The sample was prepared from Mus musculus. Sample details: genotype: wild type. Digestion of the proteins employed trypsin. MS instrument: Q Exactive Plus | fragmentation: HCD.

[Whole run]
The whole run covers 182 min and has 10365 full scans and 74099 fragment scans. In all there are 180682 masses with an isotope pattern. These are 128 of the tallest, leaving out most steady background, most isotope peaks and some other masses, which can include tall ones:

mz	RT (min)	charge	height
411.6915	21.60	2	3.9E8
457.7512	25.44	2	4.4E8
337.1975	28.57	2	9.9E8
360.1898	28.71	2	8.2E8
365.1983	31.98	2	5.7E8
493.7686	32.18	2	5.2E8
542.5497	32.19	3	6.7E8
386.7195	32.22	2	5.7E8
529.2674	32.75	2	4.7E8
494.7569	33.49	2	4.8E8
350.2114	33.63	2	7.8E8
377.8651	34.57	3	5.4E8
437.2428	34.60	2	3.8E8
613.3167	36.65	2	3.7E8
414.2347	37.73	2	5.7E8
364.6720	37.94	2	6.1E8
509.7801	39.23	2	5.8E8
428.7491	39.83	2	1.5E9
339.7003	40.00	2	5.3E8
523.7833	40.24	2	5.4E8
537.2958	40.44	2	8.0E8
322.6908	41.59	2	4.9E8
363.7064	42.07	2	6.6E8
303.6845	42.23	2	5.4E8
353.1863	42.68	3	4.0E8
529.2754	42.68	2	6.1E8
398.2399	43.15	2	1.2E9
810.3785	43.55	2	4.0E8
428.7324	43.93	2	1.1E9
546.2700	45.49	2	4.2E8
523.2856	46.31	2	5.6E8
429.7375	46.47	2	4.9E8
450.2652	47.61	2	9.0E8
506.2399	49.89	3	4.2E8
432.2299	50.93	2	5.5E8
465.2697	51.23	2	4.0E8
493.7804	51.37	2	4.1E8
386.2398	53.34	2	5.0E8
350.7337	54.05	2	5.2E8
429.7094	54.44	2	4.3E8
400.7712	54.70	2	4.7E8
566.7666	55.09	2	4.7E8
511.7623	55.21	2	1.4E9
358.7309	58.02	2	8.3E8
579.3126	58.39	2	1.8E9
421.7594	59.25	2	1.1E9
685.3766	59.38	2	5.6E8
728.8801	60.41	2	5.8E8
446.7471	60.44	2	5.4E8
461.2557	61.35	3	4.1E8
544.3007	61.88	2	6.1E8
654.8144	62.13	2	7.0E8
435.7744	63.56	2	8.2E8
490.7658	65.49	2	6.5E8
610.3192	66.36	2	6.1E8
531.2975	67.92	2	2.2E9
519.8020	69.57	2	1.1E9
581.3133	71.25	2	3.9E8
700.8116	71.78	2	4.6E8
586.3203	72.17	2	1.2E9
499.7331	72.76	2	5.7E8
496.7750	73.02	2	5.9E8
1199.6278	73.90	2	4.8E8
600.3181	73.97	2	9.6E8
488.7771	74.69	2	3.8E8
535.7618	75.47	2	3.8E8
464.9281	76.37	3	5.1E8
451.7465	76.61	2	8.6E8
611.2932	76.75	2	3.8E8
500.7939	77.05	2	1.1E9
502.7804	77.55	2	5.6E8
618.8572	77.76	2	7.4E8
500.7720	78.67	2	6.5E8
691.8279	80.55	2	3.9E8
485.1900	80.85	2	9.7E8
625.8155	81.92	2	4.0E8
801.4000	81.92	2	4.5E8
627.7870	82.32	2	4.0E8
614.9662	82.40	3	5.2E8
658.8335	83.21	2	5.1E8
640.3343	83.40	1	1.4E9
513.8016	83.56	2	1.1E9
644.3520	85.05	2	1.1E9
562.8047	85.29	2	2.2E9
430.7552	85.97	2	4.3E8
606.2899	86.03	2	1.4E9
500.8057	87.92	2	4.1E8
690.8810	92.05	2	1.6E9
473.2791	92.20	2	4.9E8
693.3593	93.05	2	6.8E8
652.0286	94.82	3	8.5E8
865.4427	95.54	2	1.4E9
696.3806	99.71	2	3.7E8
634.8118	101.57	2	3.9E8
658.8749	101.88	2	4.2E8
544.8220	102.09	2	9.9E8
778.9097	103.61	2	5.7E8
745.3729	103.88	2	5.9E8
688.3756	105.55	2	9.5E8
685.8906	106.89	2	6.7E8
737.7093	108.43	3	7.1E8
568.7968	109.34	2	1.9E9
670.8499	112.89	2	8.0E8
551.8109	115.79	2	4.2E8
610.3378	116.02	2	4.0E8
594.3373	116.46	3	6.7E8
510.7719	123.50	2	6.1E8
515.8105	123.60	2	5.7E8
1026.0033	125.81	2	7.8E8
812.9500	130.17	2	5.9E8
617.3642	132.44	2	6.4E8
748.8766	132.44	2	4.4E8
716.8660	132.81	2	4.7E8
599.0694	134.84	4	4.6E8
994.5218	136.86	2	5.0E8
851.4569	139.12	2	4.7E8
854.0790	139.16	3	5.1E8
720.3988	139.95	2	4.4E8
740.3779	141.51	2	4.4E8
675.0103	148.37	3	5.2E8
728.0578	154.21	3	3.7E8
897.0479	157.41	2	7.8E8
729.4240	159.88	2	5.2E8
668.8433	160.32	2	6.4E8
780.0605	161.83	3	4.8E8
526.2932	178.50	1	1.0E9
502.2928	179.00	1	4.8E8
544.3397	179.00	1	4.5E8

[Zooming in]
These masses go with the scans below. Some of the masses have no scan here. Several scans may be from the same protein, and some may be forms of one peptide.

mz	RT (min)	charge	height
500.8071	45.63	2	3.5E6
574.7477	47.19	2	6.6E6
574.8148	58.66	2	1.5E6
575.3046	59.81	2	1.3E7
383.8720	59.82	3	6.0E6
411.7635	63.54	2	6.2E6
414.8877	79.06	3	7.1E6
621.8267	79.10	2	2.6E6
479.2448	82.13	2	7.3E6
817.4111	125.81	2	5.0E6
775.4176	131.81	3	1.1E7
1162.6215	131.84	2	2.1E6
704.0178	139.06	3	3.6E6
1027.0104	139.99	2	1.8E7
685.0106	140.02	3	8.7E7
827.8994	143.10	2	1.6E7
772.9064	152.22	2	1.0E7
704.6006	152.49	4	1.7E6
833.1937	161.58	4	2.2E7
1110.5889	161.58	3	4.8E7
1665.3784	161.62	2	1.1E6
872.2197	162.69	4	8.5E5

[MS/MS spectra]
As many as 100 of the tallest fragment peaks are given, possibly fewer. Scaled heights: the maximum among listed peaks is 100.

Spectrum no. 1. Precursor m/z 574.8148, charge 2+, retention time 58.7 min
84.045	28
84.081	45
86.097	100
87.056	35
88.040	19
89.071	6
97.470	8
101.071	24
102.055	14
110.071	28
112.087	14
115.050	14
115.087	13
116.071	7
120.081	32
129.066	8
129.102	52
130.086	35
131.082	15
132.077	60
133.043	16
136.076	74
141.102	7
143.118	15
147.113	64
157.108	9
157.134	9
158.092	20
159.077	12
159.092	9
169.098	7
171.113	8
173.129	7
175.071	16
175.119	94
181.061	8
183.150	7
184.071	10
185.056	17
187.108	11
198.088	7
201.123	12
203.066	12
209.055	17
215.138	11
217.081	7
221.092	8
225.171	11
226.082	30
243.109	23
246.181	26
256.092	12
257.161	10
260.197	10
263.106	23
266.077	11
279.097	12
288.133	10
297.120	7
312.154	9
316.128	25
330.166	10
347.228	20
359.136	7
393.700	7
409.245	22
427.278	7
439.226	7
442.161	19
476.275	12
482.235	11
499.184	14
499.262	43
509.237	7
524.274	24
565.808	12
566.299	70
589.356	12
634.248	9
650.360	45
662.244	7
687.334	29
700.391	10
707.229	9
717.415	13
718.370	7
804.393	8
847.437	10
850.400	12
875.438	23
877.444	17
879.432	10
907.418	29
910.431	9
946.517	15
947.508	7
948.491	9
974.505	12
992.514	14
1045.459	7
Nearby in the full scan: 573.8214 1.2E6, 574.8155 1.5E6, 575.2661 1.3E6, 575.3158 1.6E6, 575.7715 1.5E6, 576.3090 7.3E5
Likeliest peptide: RLNDFASAVR
Estimated confidence: confident, 99%
Source protein: Cytochrome c oxidase subunit 5A, mitochondrial (Cox5a, P12787)
Explained peaks: 175.119 y_1; 650.360 y_6; 879.432 y_8; 992.514 y_9; 499.262 b_4; 804.393 b_7; 875.438 b_8; 974.505 b_9; 157.108 y_1-H2O; 158.092 y_1-NH3; 257.161 y_2-NH3; 482.235 b_4-NH3; 393.700 b_7-H2O(2+); 847.437 a_8; 565.808 precursor-H2O(2+); 566.299 precursor-NH3(2+); 86.097 imm(L/I); 87.056 imm(N); 88.040 imm(D); 112.087 imm(R-NH3); 120.081 imm(F)

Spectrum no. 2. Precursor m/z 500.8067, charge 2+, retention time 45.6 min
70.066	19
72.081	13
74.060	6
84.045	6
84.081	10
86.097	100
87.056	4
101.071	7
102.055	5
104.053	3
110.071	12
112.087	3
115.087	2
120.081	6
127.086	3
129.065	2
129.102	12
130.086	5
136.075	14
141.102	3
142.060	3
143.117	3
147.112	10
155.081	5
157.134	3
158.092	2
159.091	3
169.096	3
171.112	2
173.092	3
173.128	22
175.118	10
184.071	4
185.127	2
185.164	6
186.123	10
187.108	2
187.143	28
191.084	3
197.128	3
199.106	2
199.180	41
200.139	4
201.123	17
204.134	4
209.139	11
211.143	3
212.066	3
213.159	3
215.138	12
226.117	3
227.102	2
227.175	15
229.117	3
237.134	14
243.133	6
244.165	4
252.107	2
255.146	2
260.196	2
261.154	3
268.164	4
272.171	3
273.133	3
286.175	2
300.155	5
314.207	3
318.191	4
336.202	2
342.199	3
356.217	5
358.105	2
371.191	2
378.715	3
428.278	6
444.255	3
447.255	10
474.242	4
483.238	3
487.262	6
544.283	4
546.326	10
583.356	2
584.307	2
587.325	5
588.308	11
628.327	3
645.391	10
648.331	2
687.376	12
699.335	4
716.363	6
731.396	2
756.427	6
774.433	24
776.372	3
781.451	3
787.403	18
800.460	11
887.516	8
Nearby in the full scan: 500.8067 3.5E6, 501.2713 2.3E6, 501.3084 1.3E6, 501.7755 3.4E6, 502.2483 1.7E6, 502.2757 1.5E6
Likeliest peptide: ILEVVK(cam)DK
Estimated confidence: possible, 60%
Competing matches: ILEVVKD(cam)K, unlikely, 10%
Source protein: Cytochrome c oxidase subunit 5A, mitochondrial (Cox5a, P12787), if the peptide is right
Explained peaks (first sequence): 147.112 y_1; 447.255 y_3; 546.326 y_4; 645.391 y_5; 774.433 y_6; 887.516 y_7; 227.175 b_2; 356.217 b_3; 129.102 y_1-H2O; 130.086 y_1-NH3; 756.427 y_6-H2O; 378.715 y_6-H2O(2+); 199.180 a_2; 342.199 int. LEV; 72.081 imm(V); 84.045 imm(E-H2O); 84.081 imm(K-NH3); 86.097 imm(L/I); 102.055 imm(E)

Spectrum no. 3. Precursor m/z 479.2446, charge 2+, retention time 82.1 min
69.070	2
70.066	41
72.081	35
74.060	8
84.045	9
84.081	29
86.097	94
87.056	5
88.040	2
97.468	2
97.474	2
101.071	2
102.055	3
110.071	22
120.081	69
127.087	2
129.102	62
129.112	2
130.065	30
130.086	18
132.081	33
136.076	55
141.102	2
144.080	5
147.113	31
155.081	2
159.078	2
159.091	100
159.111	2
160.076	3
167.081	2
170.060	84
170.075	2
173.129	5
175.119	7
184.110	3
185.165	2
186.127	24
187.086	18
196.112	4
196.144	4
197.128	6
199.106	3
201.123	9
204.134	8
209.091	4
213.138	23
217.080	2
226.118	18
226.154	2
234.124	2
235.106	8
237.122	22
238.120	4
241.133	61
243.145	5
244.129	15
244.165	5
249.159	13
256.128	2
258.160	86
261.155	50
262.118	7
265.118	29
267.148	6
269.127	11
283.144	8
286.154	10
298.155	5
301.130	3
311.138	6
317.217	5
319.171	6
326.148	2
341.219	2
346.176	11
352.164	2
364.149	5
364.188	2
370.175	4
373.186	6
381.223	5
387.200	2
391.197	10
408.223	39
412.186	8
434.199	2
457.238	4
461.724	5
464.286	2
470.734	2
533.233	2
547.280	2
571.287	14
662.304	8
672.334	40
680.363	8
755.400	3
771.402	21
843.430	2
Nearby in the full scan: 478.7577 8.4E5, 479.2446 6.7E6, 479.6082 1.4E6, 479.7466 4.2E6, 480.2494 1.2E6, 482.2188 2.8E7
Likeliest peptide: WVTYFNK
Estimated confidence: confident, 99%
Source protein: Cytochrome c oxidase subunit 5A, mitochondrial (Cox5a, P12787)
Explained peaks: 147.113 y_1; 261.155 y_2; 408.223 y_3; 571.287 y_4; 672.334 y_5; 771.402 y_6; 286.154 b_2; 387.200 b_3; 129.102 y_1-H2O; 130.086 y_1-NH3; 243.145 y_2-H2O; 244.129 y_2-NH3; 391.197 y_3-NH3; 258.160 a_2; 470.734 precursor-NH3(2+); 173.129 int. VT-CO; 201.123 int. VT; 234.124 int. FN-CO; 237.122 int. TY-CO; 262.118 int. FN; 265.118 int. TY; 283.144 int. YF-CO; 311.138 int. YF; 346.176 int. VTY-H2O; 364.188 int. VTY; 412.186 int. TYF; 72.081 imm(V); 74.060 imm(T); 84.081 imm(K-NH3); 87.056 imm(N); 120.081 imm(F); 136.076 imm(Y); 159.091 imm(W)

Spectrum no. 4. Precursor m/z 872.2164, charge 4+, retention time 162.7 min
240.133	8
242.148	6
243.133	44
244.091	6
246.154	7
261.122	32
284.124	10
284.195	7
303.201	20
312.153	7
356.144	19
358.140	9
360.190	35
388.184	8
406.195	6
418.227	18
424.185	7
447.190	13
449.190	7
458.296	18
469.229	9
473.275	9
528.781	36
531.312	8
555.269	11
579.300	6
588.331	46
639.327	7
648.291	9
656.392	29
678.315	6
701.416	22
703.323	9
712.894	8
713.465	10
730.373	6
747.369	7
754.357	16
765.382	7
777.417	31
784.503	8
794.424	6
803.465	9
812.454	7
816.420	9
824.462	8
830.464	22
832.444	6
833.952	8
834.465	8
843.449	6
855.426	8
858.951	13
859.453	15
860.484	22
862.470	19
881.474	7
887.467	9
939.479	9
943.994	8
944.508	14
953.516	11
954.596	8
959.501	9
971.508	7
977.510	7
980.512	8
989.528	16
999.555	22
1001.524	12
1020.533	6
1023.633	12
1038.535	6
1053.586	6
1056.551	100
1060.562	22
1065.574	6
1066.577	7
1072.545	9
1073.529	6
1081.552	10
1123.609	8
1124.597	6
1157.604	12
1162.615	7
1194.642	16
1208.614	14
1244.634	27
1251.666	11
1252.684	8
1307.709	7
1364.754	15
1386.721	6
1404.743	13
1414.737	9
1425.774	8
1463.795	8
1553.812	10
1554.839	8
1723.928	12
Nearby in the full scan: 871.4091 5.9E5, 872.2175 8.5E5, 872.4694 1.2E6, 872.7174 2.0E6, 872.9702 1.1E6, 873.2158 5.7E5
Likeliest peptide: EIYPYVIQELRPTLNELGISTPEELGLDK(cam)V
Estimated confidence: likely, 70%
Source protein: Cytochrome c oxidase subunit 5A, mitochondrial (Cox5a, P12787), if the peptide is right
Explained peaks: 303.201 y_2; 418.227 y_3; 531.312 y_4; 588.331 y_5; 701.416 y_6; 830.464 y_7; 959.501 y_8; 1056.551 y_9; 528.781 y_9(2+); 1157.604 y_10; 579.300 y_10(2+); 1244.634 y_11; 1414.737 y_13; 243.133 b_2; 406.195 b_3; 765.382 b_6; 1404.743 b_11; 812.454 y_7-H2O; 1038.535 y_9-H2O; 388.184 b_3-H2O; 747.369 b_6-H2O; 1386.721 b_11-H2O; 971.508 b_16-NH3(2+); 1162.615 precursor(3+); 284.195 int. LGI; 356.144 int. PEE; 360.190 int. PYV; 424.185 int. YPY; 469.229 int. PEEL; 473.275 int. PYVI; 730.373 int. PYVIQE

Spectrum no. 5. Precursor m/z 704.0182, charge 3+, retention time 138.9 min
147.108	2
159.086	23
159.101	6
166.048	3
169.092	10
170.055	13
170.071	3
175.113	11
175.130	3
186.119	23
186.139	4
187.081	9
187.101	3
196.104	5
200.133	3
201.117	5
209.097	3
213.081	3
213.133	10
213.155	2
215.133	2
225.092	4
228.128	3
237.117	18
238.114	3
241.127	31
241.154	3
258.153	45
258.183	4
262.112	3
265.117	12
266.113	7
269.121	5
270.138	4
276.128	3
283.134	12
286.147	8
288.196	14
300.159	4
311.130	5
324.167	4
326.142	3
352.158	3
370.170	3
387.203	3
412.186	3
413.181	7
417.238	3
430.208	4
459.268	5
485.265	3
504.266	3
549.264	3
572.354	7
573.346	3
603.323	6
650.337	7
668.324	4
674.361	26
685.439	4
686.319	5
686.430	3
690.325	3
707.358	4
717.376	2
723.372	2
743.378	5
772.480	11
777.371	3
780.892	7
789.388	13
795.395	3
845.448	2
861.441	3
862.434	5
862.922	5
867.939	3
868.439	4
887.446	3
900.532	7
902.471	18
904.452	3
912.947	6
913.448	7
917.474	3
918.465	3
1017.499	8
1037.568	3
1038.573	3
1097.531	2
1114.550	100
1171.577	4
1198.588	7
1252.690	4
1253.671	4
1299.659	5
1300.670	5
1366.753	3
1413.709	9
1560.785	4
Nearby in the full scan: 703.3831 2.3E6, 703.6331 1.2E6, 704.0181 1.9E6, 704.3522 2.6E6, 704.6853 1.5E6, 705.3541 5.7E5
Compared with scan 3, the neutral mass is about 1152.56 Da heavier. Recurring here: that scan's b_3. Shifted by that mass: scan 3's y_1 to 1299.659 (y_10 here), y_2 to 1413.709 (y_11 here), y_3 to 1560.785 (y_12 here).
Likeliest peptide: WVTYFNK(cam)PDIDAWELR
Estimated confidence: likely, 75%
Source protein: Cytochrome c oxidase subunit 5A, mitochondrial (Cox5a, P12787), if the peptide is right
Explained peaks: 603.323 y_4; 674.361 y_5; 789.388 y_6; 902.471 y_7; 1017.499 y_8; 1114.550 y_9; 1299.659 y_10; 650.337 y_10(2+); 1413.709 y_11; 707.358 y_11(2+); 1560.785 y_12; 780.892 y_12(2+); 912.947 y_14(2+); 387.203 b_3; 1097.531 y_9-NH3; 549.264 y_9-NH3(2+); 412.186 int. TYF; 913.448 y_14(2+) 13C; 1300.670 y_10 13C

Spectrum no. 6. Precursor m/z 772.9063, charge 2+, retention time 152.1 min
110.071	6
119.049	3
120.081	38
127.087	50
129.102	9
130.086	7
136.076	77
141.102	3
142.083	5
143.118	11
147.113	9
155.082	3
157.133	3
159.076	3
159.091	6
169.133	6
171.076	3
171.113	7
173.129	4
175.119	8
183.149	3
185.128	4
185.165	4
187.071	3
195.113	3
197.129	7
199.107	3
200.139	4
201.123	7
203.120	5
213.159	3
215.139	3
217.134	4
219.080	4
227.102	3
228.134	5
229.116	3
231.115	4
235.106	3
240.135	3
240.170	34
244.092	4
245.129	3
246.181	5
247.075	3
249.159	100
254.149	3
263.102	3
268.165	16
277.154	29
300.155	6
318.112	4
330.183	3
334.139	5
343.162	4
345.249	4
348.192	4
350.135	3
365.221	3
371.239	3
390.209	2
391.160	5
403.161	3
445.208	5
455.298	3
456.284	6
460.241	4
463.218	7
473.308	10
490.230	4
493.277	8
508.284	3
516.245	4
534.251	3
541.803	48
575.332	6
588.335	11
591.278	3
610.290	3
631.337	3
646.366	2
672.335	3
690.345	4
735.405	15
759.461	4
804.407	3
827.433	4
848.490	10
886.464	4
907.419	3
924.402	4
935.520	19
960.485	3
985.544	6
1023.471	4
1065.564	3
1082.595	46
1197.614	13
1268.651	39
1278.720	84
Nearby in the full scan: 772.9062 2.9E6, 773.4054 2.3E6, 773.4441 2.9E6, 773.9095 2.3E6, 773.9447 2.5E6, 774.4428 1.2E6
Likeliest peptide: YIADFSLFDQVVK
Estimated confidence: confident, 99%
Source protein: ATP-sensitive inward rectifier potassium channel 10 (Kcnj10, Q9JM63)
Explained peaks: 147.113 y_1; 246.181 y_2; 345.249 y_3; 473.308 y_4; 588.335 y_5; 735.405 y_6; 848.490 y_7; 935.520 y_8; 1082.595 y_9; 541.803 y_9(2+); 1197.614 y_10; 1268.651 y_11; 277.154 b_2; 348.192 b_3; 463.218 b_4; 610.290 b_5; 129.102 y_1-H2O; 130.086 y_1-NH3; 455.298 y_4-H2O; 456.284 y_4-NH3; 1065.564 y_9-NH3; 330.183 b_3-H2O; 445.208 b_4-H2O; 249.159 a_2; 157.133 int. IA-CO; 159.076 int. AD-CO; 173.129 int. SL-CO; 185.128 int. IA; 187.071 int. AD; 200.139 int. QV-CO; 201.123 int. SL; 228.134 int. QV; 235.106 int. FS; 244.092 int. DQ; 263.102 int. DF; 300.155 int. IAD; 334.139 int. ADF; 343.162 int. DQV; 350.135 int. DFS; 391.160 int. FDQ; 490.230 int. FDQV; 120.081 imm(F); 136.076 imm(Y)

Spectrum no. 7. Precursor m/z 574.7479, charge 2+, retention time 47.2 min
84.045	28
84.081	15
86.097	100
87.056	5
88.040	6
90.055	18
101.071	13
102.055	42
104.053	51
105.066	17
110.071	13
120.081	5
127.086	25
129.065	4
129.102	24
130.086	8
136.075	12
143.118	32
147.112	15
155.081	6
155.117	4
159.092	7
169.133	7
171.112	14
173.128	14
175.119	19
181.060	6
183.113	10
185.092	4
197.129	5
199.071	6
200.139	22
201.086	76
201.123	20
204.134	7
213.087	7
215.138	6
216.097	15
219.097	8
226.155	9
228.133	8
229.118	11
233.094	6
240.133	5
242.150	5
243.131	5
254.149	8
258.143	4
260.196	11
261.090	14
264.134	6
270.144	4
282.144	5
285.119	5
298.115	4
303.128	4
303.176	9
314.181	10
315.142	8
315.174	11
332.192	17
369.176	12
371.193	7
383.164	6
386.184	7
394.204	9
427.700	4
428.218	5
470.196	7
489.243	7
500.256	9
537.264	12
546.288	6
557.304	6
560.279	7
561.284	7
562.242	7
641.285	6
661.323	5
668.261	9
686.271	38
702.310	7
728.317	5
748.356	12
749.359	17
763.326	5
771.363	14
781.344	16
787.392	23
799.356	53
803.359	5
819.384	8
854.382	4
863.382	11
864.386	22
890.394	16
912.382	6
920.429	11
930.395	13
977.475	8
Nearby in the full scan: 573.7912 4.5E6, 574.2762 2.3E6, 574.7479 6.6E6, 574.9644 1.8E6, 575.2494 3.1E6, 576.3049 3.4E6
Likeliest peptide: ASSHSTDLMEA
Estimated confidence: confident, 99%
Source protein: Isoform M1 of Pyruvate kinase PKM (Pkm, P52480-2)
Explained peaks: 90.055 y_1; 219.097 y_2; 383.164 b_4; 470.196 b_5; 686.271 b_7; 799.356 b_8; 930.395 b_9; 201.086 y_2-H2O; 668.261 b_7-H2O; 781.344 b_8-H2O; 912.382 b_9-H2O; 771.363 a_8; 84.045 imm(E-H2O); 86.097 imm(L/I); 88.040 imm(D); 102.055 imm(E); 104.053 imm(M); 110.071 imm(H)

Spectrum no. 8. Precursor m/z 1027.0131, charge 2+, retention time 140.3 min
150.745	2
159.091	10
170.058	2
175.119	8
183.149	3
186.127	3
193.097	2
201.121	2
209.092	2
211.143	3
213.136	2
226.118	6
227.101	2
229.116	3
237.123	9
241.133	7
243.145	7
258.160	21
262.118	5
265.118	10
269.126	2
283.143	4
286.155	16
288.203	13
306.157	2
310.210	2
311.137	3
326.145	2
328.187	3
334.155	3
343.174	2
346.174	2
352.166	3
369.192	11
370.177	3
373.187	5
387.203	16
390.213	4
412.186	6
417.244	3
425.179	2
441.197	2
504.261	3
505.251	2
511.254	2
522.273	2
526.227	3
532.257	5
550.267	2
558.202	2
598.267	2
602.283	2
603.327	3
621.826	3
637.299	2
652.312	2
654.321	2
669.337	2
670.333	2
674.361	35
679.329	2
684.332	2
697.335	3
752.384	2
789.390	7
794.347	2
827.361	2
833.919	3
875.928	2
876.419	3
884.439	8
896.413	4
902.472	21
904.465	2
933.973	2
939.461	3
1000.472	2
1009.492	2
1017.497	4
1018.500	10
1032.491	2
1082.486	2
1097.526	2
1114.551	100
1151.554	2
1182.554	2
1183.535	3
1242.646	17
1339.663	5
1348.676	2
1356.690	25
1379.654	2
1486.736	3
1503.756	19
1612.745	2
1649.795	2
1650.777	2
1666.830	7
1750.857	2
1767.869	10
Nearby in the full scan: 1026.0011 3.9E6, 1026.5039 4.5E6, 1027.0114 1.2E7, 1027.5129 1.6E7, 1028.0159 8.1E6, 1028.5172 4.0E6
Relative to scan 3, this peptide measures about 1095.54 Da heavier. Shared peaks include scan 3's b_2 and b_3. Shifted by that mass: scan 3's y_1 to 1242.646 (y_10 here), y_2 to 1356.690 (y_11 here), y_3 to 1503.756 (y_12 here), y_4 to 1666.830 (y_13 here), y_5 to 1767.869 (y_14 here).
Likeliest peptide: WVTYFNKPDIDAWELR
Estimated confidence: confident, 99%
Source protein: Cytochrome c oxidase subunit 5A, mitochondrial (Cox5a, P12787)
Explained peaks: 175.119 y_1; 288.203 y_2; 417.244 y_3; 603.327 y_4; 674.361 y_5; 789.390 y_6; 902.472 y_7; 1017.497 y_8; 1114.551 y_9; 1242.646 y_10; 621.826 y_10(2+); 1356.690 y_11; 1503.756 y_12; 752.384 y_12(2+); 1666.830 y_13; 833.919 y_13(2+); 1767.869 y_14; 884.439 y_14(2+); 933.973 y_15(2+); 286.155 b_2; 387.203 b_3; 550.267 b_4; 697.335 b_5; 939.461 b_7; 1151.554 b_9; 1379.654 b_11; 1000.472 y_8-NH3; 1097.526 y_9-NH3; 1339.663 y_11-NH3; 670.333 y_11-NH3(2+); 1486.736 y_12-NH3; 1649.795 y_13-NH3; 1750.857 y_14-NH3; 875.928 y_14-NH3(2+); 369.192 b_3-H2O; 532.257 b_4-H2O; 679.329 b_5-H2O; 794.347 b_6-NH3; 258.160 a_2; 522.273 a_4; 669.337 a_5; 1018.500 precursor-NH3(2+); 201.121 int. VT; 229.116 int. DI; 237.123 int. TY-CO; 243.145 int. NK; 262.118 int. FN; 265.118 int. TY; 283.143 int. YF-CO; 311.137 int. YF; 390.213 int. FNK; 412.186 int. TYF; 425.179 int. YFN; 441.197 int. PDID; 511.254 int. VTYF; 526.227 int. TYFN; 159.091 imm(W)

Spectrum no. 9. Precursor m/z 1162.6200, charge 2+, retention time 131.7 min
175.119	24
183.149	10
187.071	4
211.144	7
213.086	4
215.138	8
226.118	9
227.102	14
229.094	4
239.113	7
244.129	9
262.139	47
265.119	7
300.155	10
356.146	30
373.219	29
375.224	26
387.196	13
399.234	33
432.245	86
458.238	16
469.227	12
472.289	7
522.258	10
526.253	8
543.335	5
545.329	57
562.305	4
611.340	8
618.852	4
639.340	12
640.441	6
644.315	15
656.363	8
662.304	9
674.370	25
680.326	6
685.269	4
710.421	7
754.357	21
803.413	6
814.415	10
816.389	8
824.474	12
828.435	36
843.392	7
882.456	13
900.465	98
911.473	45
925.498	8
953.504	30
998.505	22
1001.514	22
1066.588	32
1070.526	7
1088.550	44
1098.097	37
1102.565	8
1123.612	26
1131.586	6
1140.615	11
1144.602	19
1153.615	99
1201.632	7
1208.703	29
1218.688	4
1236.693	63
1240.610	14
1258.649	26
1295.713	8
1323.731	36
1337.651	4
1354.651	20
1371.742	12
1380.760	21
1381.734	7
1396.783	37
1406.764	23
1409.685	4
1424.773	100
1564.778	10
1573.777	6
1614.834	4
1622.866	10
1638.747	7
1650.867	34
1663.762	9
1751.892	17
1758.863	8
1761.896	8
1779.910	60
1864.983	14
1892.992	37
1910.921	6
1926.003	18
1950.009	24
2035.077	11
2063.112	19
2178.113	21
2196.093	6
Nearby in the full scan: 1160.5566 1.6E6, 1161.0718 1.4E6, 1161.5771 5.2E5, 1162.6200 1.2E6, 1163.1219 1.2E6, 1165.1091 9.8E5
Likeliest peptide: ELRPTLNELGISTPEELGLDK
Estimated confidence: confident, 99%
Source protein: Cytochrome c oxidase subunit 5A, mitochondrial (Cox5a, P12787)
Explained peaks: 262.139 y_2; 375.224 y_3; 432.245 y_4; 545.329 y_5; 674.370 y_6; 803.413 y_7; 900.465 y_8; 1001.514 y_9; 1088.550 y_10; 1201.632 y_11; 1258.649 y_12; 1371.742 y_13; 1614.834 y_15; 1926.003 y_18; 1098.097 y_20(2+); 399.234 b_3; 710.421 b_6; 953.504 b_8; 1066.588 b_9; 1123.612 b_10; 562.305 b_10(2+); 1236.693 b_11; 618.852 b_11(2+); 1323.731 b_12; 1424.773 b_13; 1650.867 b_15; 1779.910 b_16; 1892.992 b_17; 1950.009 b_18; 2063.112 b_19; 2178.113 b_20; 244.129 y_2-H2O; 656.363 y_6-H2O; 882.456 y_8-H2O; 1070.526 y_10-H2O; 1218.688 b_11-H2O; 1406.764 b_13-H2O; 1761.896 b_16-H2O; 215.138 a_2; 1208.703 a_11; 1396.783 a_13; 1622.866 a_15; 1153.615 precursor-H2O(2+); 227.102 int. PE; 300.155 int. ELG; 356.146 int. PEE; 469.227 int. PEEL; 526.253 int. PEELG

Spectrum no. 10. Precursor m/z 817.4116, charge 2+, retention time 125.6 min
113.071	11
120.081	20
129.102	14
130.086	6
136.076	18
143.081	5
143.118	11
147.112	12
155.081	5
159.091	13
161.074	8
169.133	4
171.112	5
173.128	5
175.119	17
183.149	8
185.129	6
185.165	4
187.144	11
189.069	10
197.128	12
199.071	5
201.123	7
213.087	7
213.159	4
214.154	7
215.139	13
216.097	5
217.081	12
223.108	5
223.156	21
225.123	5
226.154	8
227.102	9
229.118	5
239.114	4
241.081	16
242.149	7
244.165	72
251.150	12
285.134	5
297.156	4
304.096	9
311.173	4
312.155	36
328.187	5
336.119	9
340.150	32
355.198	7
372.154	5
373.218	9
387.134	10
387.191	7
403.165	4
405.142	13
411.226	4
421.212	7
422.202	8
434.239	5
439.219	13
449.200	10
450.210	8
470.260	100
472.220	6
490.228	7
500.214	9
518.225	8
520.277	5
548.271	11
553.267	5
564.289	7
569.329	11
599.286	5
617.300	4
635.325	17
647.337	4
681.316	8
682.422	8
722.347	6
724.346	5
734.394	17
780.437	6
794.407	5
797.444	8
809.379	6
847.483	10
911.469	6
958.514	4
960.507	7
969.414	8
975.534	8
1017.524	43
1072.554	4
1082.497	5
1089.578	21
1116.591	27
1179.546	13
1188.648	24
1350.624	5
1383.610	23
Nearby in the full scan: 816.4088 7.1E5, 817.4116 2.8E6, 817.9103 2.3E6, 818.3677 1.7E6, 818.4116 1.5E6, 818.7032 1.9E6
Likeliest peptide: GMN(deam)TLVGYDLVPEPK
Estimated confidence: confident, 99%
Source protein: Cytochrome c oxidase subunit 5A, mitochondrial (Cox5a, P12787)
Explained peaks: 147.112 y_1; 244.165 y_2; 470.260 y_4; 569.329 y_5; 797.444 y_7; 960.507 y_8; 1017.524 y_9; 1116.591 y_10; 189.069 b_2; 304.096 b_3; 405.142 b_4; 518.225 b_5; 617.300 b_6; 129.102 y_1-H2O; 130.086 y_1-NH3; 226.154 y_2-H2O; 355.198 y_3-H2O; 387.134 b_4-H2O; 500.214 b_5-H2O; 599.286 b_6-H2O; 161.074 a_2; 490.228 a_5; 328.187 int. DLV; 336.119 int. GYD; 449.200 int. GYDL; 136.076 imm(Y)

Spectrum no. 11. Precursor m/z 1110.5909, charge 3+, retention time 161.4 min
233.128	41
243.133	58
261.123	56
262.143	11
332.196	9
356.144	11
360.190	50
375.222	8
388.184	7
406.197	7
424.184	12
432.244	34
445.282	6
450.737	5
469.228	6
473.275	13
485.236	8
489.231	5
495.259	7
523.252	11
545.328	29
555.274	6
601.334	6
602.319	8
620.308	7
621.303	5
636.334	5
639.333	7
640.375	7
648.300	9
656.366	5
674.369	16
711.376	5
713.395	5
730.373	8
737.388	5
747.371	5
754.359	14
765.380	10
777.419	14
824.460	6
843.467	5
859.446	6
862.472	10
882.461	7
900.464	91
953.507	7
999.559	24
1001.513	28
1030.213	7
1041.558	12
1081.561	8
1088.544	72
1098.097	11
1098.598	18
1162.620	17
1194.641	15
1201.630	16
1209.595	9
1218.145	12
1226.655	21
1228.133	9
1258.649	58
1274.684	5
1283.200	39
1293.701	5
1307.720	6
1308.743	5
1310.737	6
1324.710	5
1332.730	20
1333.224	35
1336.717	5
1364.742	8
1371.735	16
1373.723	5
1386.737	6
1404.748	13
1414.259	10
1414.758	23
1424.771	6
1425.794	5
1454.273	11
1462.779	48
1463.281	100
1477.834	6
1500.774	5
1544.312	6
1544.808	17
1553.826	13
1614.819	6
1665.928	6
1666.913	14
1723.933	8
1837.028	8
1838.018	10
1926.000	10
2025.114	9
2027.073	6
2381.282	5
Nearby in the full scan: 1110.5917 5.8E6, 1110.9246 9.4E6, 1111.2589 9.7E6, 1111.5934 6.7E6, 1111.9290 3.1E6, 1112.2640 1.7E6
Against scan 9, this peptide measures about 1005.53 Da heavier. Shared peaks include that scan's y_9, y_10, y_11, y_12, y_13, y_15, y_18 and y_20(2+). Moved by the same mass: that scan's b_3 to 1404.748 (b_11 here).
Likeliest peptide: EIYPYVIQELRPTLNELGISTPEELGLDK
Estimated confidence: confident, 99%
Source protein: Cytochrome c oxidase subunit 5A, mitochondrial (Cox5a, P12787)
Explained peaks: 375.222 y_3; 432.244 y_4; 545.328 y_5; 674.369 y_6; 900.464 y_8; 450.737 y_8(2+); 1001.513 y_9; 1088.544 y_10; 1201.630 y_11; 1258.649 y_12; 1371.735 y_13; 1500.774 y_14; 1614.819 y_15; 1926.000 y_18; 1041.558 y_19(2+); 1098.097 y_20(2+); 1162.620 y_21(2+); 1226.655 y_22(2+); 1283.200 y_23(2+); 1332.730 y_24(2+); 1414.259 y_25(2+); 1462.779 y_26(2+); 1544.312 y_27(2+); 243.133 b_2; 406.197 b_3; 765.380 b_6; 1404.748 b_11; 656.366 y_6-H2O; 882.461 y_8-H2O; 1218.145 y_22-NH3(2+); 1274.684 y_23-NH3(2+); 1454.273 y_26-NH3(2+); 388.184 b_3-H2O; 485.236 b_4-H2O; 648.300 b_5-H2O; 747.371 b_6-H2O; 1386.737 b_11-H2O; 737.388 a_6; 233.128 int. YP-CO; 261.123 int. YP; 356.144 int. PEE; 360.190 int. PYV; 424.184 int. YPY; 469.228 int. PEEL; 473.275 int. PYVI; 523.252 int. YPYV; 555.274 int. PTLNE; 601.334 int. PYVIQ; 639.333 int. PEELGL; 730.373 int. PYVIQE; 1098.598 y_20(2+) 13C; 1333.224 y_24(2+) 13C; 1414.758 y_25(2+) 13C; 1463.281 y_26(2+) 13C; 1544.808 y_27(2+) 13C

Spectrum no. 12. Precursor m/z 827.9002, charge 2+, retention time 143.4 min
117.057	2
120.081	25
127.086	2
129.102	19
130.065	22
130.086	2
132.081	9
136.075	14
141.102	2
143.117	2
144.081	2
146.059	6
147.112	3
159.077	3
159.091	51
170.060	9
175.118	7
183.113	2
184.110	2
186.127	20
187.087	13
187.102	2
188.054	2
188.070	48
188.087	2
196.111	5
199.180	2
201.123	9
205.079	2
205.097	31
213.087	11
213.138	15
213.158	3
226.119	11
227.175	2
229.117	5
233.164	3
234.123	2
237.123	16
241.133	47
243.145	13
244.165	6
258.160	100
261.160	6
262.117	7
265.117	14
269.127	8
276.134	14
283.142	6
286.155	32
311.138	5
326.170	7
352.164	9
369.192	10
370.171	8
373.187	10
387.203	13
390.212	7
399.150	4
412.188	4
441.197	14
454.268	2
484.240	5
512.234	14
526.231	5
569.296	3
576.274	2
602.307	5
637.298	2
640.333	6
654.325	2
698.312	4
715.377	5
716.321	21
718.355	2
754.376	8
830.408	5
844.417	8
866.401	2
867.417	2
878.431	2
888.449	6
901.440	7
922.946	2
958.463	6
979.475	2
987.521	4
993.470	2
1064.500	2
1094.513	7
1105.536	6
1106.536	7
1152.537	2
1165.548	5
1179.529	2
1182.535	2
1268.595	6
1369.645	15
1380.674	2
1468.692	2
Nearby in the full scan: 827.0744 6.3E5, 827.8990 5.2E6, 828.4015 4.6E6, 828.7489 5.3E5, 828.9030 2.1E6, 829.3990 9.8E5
Against scan 8, this peptide measures about 398.23 Da lighter. Recurring here: scan 8's b_2 and b_3. Moved by the same mass: scan 8's y_4 to 205.097 (y_1 here), y_5 to 276.134 (y_2 here), y_9 to 716.321 (y_6 here), y_10 to 844.417 (y_7 here), y_11 to 958.463 (y_8 here).
Likeliest peptide: WVTYFNKPDIDAW
Estimated confidence: confident, 99%
Source protein: Cytochrome c oxidase subunit 5A, mitochondrial (Cox5a, P12787)
Explained peaks: 205.097 y_1; 276.134 y_2; 716.321 y_6; 844.417 y_7; 958.463 y_8; 1105.536 y_9; 1268.595 y_10; 1369.645 y_11; 1468.692 y_12; 286.155 b_2; 387.203 b_3; 576.274 b_9(2+); 187.087 y_1-H2O; 698.312 y_6-H2O; 369.192 b_3-H2O; 258.160 a_2; 326.170 int. PDI; 390.212 int. FNK; 412.188 int. TYF; 441.197 int. PDID; 454.268 int. KPDI; 512.234 int. PDIDA; 526.231 int. TYFN; 120.081 imm(F); 136.075 imm(Y); 159.091 imm(W); 1106.536 y_9 13C

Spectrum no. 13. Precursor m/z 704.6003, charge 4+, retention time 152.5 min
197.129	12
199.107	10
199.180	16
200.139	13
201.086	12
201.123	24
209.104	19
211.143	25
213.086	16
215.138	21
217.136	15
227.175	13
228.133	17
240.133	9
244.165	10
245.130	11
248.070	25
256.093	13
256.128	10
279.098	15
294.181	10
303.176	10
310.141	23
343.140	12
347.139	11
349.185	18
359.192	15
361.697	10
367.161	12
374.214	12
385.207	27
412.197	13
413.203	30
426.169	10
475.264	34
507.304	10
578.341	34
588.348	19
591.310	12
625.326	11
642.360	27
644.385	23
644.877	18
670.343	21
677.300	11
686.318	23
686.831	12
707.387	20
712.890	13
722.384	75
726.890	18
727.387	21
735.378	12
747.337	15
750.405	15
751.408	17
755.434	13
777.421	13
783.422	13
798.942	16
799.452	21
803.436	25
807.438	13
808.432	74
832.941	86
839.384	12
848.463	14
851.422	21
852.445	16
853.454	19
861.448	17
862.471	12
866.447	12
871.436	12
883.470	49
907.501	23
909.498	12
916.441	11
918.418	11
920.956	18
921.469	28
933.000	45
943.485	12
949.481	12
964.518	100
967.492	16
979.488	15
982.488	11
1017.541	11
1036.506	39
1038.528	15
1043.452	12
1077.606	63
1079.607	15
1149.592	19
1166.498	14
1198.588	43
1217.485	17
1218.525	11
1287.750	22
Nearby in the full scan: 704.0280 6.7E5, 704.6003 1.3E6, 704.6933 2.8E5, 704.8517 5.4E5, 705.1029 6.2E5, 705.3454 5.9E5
Likeliest peptide: RIMRPTDVPDTGLLC(cam)DLLWSDPDK via the M+2 peak
Estimated confidence: likely, 65%
Source protein: Serine/threonine-protein phosphatase PP1-beta catalytic subunit (Ppp1cb, P62141), if the peptide is right
Explained peaks: 359.192 y_3; 747.337 y_6; 201.123 b_3(2+); 755.434 b_6; 591.310 b_10(2+); 670.343 b_12(2+); 726.890 b_13(2+); 783.422 b_14(2+); 920.956 b_16(2+); 851.422 b_22(3+); 1198.588 y_21-NH3(2+); 852.445 b_7-H2O; 727.387 b_13(2+) 13C; 853.454 b_7-H2O 13C

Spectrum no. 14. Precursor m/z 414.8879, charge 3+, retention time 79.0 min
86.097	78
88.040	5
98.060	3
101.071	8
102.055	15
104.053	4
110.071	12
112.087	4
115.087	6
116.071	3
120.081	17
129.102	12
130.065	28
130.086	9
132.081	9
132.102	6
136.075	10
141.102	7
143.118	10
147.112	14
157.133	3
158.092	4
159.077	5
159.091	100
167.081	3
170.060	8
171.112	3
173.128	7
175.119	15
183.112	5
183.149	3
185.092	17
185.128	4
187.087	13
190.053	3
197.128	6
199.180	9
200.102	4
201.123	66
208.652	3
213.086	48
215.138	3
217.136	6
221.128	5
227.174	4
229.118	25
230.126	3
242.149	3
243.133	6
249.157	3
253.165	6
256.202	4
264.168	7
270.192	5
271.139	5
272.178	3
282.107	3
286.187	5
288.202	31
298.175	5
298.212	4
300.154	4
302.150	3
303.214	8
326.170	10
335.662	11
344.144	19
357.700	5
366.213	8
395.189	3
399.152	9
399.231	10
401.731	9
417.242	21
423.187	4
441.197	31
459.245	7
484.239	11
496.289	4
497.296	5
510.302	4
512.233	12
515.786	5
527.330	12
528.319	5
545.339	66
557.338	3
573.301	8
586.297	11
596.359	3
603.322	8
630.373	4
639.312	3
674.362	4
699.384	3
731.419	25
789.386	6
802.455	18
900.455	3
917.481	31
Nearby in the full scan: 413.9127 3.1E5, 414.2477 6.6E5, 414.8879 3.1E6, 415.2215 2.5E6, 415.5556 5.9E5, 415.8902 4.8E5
Likeliest peptide: PDIDAWELRK
Estimated confidence: confident, 99%
Source protein: Cytochrome c oxidase subunit 5A, mitochondrial (Cox5a, P12787)
Explained peaks: 147.112 y_1; 303.214 y_2; 208.652 y_3(2+); 545.339 y_4; 731.419 y_5; 366.213 y_5(2+); 802.455 y_6; 401.731 y_6(2+); 917.481 y_7; 459.245 y_7(2+); 515.786 y_8(2+); 573.301 y_9(2+); 213.086 b_2; 326.170 b_3; 441.197 b_4; 512.233 b_5; 129.102 y_1-H2O; 130.086 y_1-NH3; 286.187 y_2-NH3; 527.330 y_4-H2O; 264.168 y_4-H2O(2+); 357.700 y_5-NH3(2+); 900.455 y_7-NH3; 423.187 b_4-H2O; 185.092 a_2; 298.175 a_3; 484.239 a_5; 201.123 int. DI-CO; 215.138 int. EL-CO; 229.118 int. DI; 243.133 int. EL; 270.192 int. LR; 300.154 int. IDA; 344.144 int. DID; 86.097 imm(L/I); 88.040 imm(D); 102.055 imm(E); 112.087 imm(R-NH3); 159.091 imm(W)

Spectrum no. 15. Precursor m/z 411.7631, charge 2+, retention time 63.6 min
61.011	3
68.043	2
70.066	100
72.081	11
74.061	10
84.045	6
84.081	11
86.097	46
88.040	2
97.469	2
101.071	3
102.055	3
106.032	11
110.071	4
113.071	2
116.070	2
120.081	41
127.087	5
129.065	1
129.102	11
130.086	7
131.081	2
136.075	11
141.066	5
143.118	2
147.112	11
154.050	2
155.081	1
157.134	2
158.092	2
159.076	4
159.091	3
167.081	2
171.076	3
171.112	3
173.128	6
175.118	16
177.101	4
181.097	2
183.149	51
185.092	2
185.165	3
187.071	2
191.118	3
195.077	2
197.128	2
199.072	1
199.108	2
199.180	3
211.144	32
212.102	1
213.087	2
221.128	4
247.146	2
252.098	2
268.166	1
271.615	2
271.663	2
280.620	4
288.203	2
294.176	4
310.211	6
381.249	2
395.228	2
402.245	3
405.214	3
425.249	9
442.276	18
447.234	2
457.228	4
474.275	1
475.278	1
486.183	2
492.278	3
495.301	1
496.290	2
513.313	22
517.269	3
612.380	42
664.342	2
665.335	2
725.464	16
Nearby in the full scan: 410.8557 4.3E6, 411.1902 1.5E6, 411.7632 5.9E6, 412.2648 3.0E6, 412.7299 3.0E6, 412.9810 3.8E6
Likeliest peptide: PLVAPGIR
Estimated confidence: confident, 99%
Source protein: ATP-sensitive inward rectifier potassium channel 10 (Kcnj10, Q9JM63)
Explained peaks: 175.118 y_1; 288.203 y_2; 442.276 y_4; 513.313 y_5; 612.380 y_6; 725.464 y_7; 211.144 b_2; 310.211 b_3; 381.249 b_4; 158.092 y_1-NH3; 425.249 y_4-NH3; 496.290 y_5-NH3; 183.149 a_2; 127.087 int. PG-CO; 143.118 int. VA-CO; 155.081 int. PG; 171.112 int. VA; 268.166 int. VAP; 70.066 imm(P); 72.081 imm(V); 86.097 imm(L/I)

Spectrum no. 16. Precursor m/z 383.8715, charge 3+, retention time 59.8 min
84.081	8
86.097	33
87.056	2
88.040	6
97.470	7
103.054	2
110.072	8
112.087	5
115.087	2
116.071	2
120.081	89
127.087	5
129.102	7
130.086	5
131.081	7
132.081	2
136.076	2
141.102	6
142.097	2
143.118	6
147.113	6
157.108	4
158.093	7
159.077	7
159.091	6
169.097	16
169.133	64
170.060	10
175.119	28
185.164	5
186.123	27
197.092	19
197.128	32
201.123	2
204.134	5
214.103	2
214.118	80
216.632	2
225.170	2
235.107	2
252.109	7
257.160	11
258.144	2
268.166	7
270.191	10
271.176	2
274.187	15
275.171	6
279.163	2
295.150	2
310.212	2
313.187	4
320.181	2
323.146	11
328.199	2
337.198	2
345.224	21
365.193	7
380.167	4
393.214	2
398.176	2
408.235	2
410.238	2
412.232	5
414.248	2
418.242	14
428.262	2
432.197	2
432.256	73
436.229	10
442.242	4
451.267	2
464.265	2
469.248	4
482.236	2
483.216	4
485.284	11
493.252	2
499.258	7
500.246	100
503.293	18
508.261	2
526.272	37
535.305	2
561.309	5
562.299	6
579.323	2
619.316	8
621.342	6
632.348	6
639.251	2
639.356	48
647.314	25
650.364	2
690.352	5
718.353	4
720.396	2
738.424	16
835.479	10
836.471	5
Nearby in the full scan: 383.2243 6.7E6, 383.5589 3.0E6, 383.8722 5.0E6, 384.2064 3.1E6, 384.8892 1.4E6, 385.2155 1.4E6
Against scan 1, the neutral mass is about 0.98 Da heavier. The peaks in common include scan 1's y_1 and y_6. Shifted by that mass: scan 1's b_4 to 500.246.
Likeliest peptide: RLN(deam)DFASAVR
Estimated confidence: probable, 95%
Source protein: Cytochrome c oxidase subunit 5A, mitochondrial (Cox5a, P12787)
Explained peaks: 175.119 y_1; 274.187 y_2; 345.224 y_3; 432.256 y_4; 216.632 y_4(2+); 503.293 y_5; 650.364 y_6; 270.191 b_2; 500.246 b_4; 647.314 b_5; 718.353 b_6; 157.108 y_1-H2O; 158.093 y_1-NH3; 257.160 y_2-NH3; 328.199 y_3-NH3; 414.248 y_4-H2O; 485.284 y_5-H2O; 632.348 y_6-H2O; 432.197 y_8-NH3(2+); 127.087 b_2-NH3(2+); 482.236 b_4-H2O; 483.216 b_4-NH3; 619.316 a_5; 690.352 a_6; 131.081 int. AS-CO; 159.077 int. AS; 258.144 int. SAV; 86.097 imm(L/I); 88.040 imm(D); 112.087 imm(R-NH3); 120.081 imm(F)

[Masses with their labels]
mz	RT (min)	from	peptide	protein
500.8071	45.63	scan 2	ILEVVK(cam)DK (uncertain)	Cox5a, if the peptide is right
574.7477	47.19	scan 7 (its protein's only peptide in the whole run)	ASSHSTDLMEA	Pkm (rests on one peptide)
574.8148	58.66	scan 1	RLNDFASAVR	Cox5a
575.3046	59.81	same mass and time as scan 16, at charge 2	RLN(deam)DFASAVR	Cox5a
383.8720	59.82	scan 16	RLN(deam)DFASAVR	Cox5a
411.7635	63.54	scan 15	PLVAPGIR	Kcnj10
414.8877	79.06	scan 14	PDIDAWELRK	Cox5a
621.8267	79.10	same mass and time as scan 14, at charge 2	PDIDAWELRK	Cox5a
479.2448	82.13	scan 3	WVTYFNK	Cox5a
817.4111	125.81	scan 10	GMN(deam)TLVGYDLVPEPK	Cox5a
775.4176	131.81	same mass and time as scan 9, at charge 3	ELRPTLNELGISTPEELGLDK	Cox5a
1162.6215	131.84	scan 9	ELRPTLNELGISTPEELGLDK	Cox5a
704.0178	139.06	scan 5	WVTYFNK(cam)PDIDAWELR (uncertain)	Cox5a, if the peptide is right
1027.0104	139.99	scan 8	WVTYFNKPDIDAWELR	Cox5a
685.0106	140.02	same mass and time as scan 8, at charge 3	WVTYFNKPDIDAWELR	Cox5a
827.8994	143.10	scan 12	WVTYFNKPDIDAW	Cox5a
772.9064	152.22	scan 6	YIADFSLFDQVVK	Kcnj10
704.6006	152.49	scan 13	RIMRPTDVPDTGLLC(cam)DLLWSDPDK via the M+2 peak (uncertain)	Ppp1cb, if the peptide is right
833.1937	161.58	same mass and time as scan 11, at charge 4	EIYPYVIQELRPTLNELGISTPEELGLDK	Cox5a
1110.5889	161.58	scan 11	EIYPYVIQELRPTLNELGISTPEELGLDK	Cox5a
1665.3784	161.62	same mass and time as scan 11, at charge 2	EIYPYVIQELRPTLNELGISTPEELGLDK	Cox5a
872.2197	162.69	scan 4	EIYPYVIQELRPTLNELGISTPEELGLDK(cam)V (uncertain)	Cox5a, if the peptide is right

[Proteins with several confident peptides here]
- Scans 1, 3, 8, 9, 10, 11, 12, 14 and 16: 8 peptides of Cytochrome c oxidase subunit 5A, mitochondrial (Cox5a, P12787). These scans cover residues 52-83, 94-103 and 117-145 of its 146 residues. Scans 2, 4 and 5 may belong here too.
- Scans 6 and 15: 2 peptides of ATP-sensitive inward rectifier potassium channel 10 (Kcnj10, Q9JM63). These scans cover residues 19-26 and 323-335 of its 379 residues.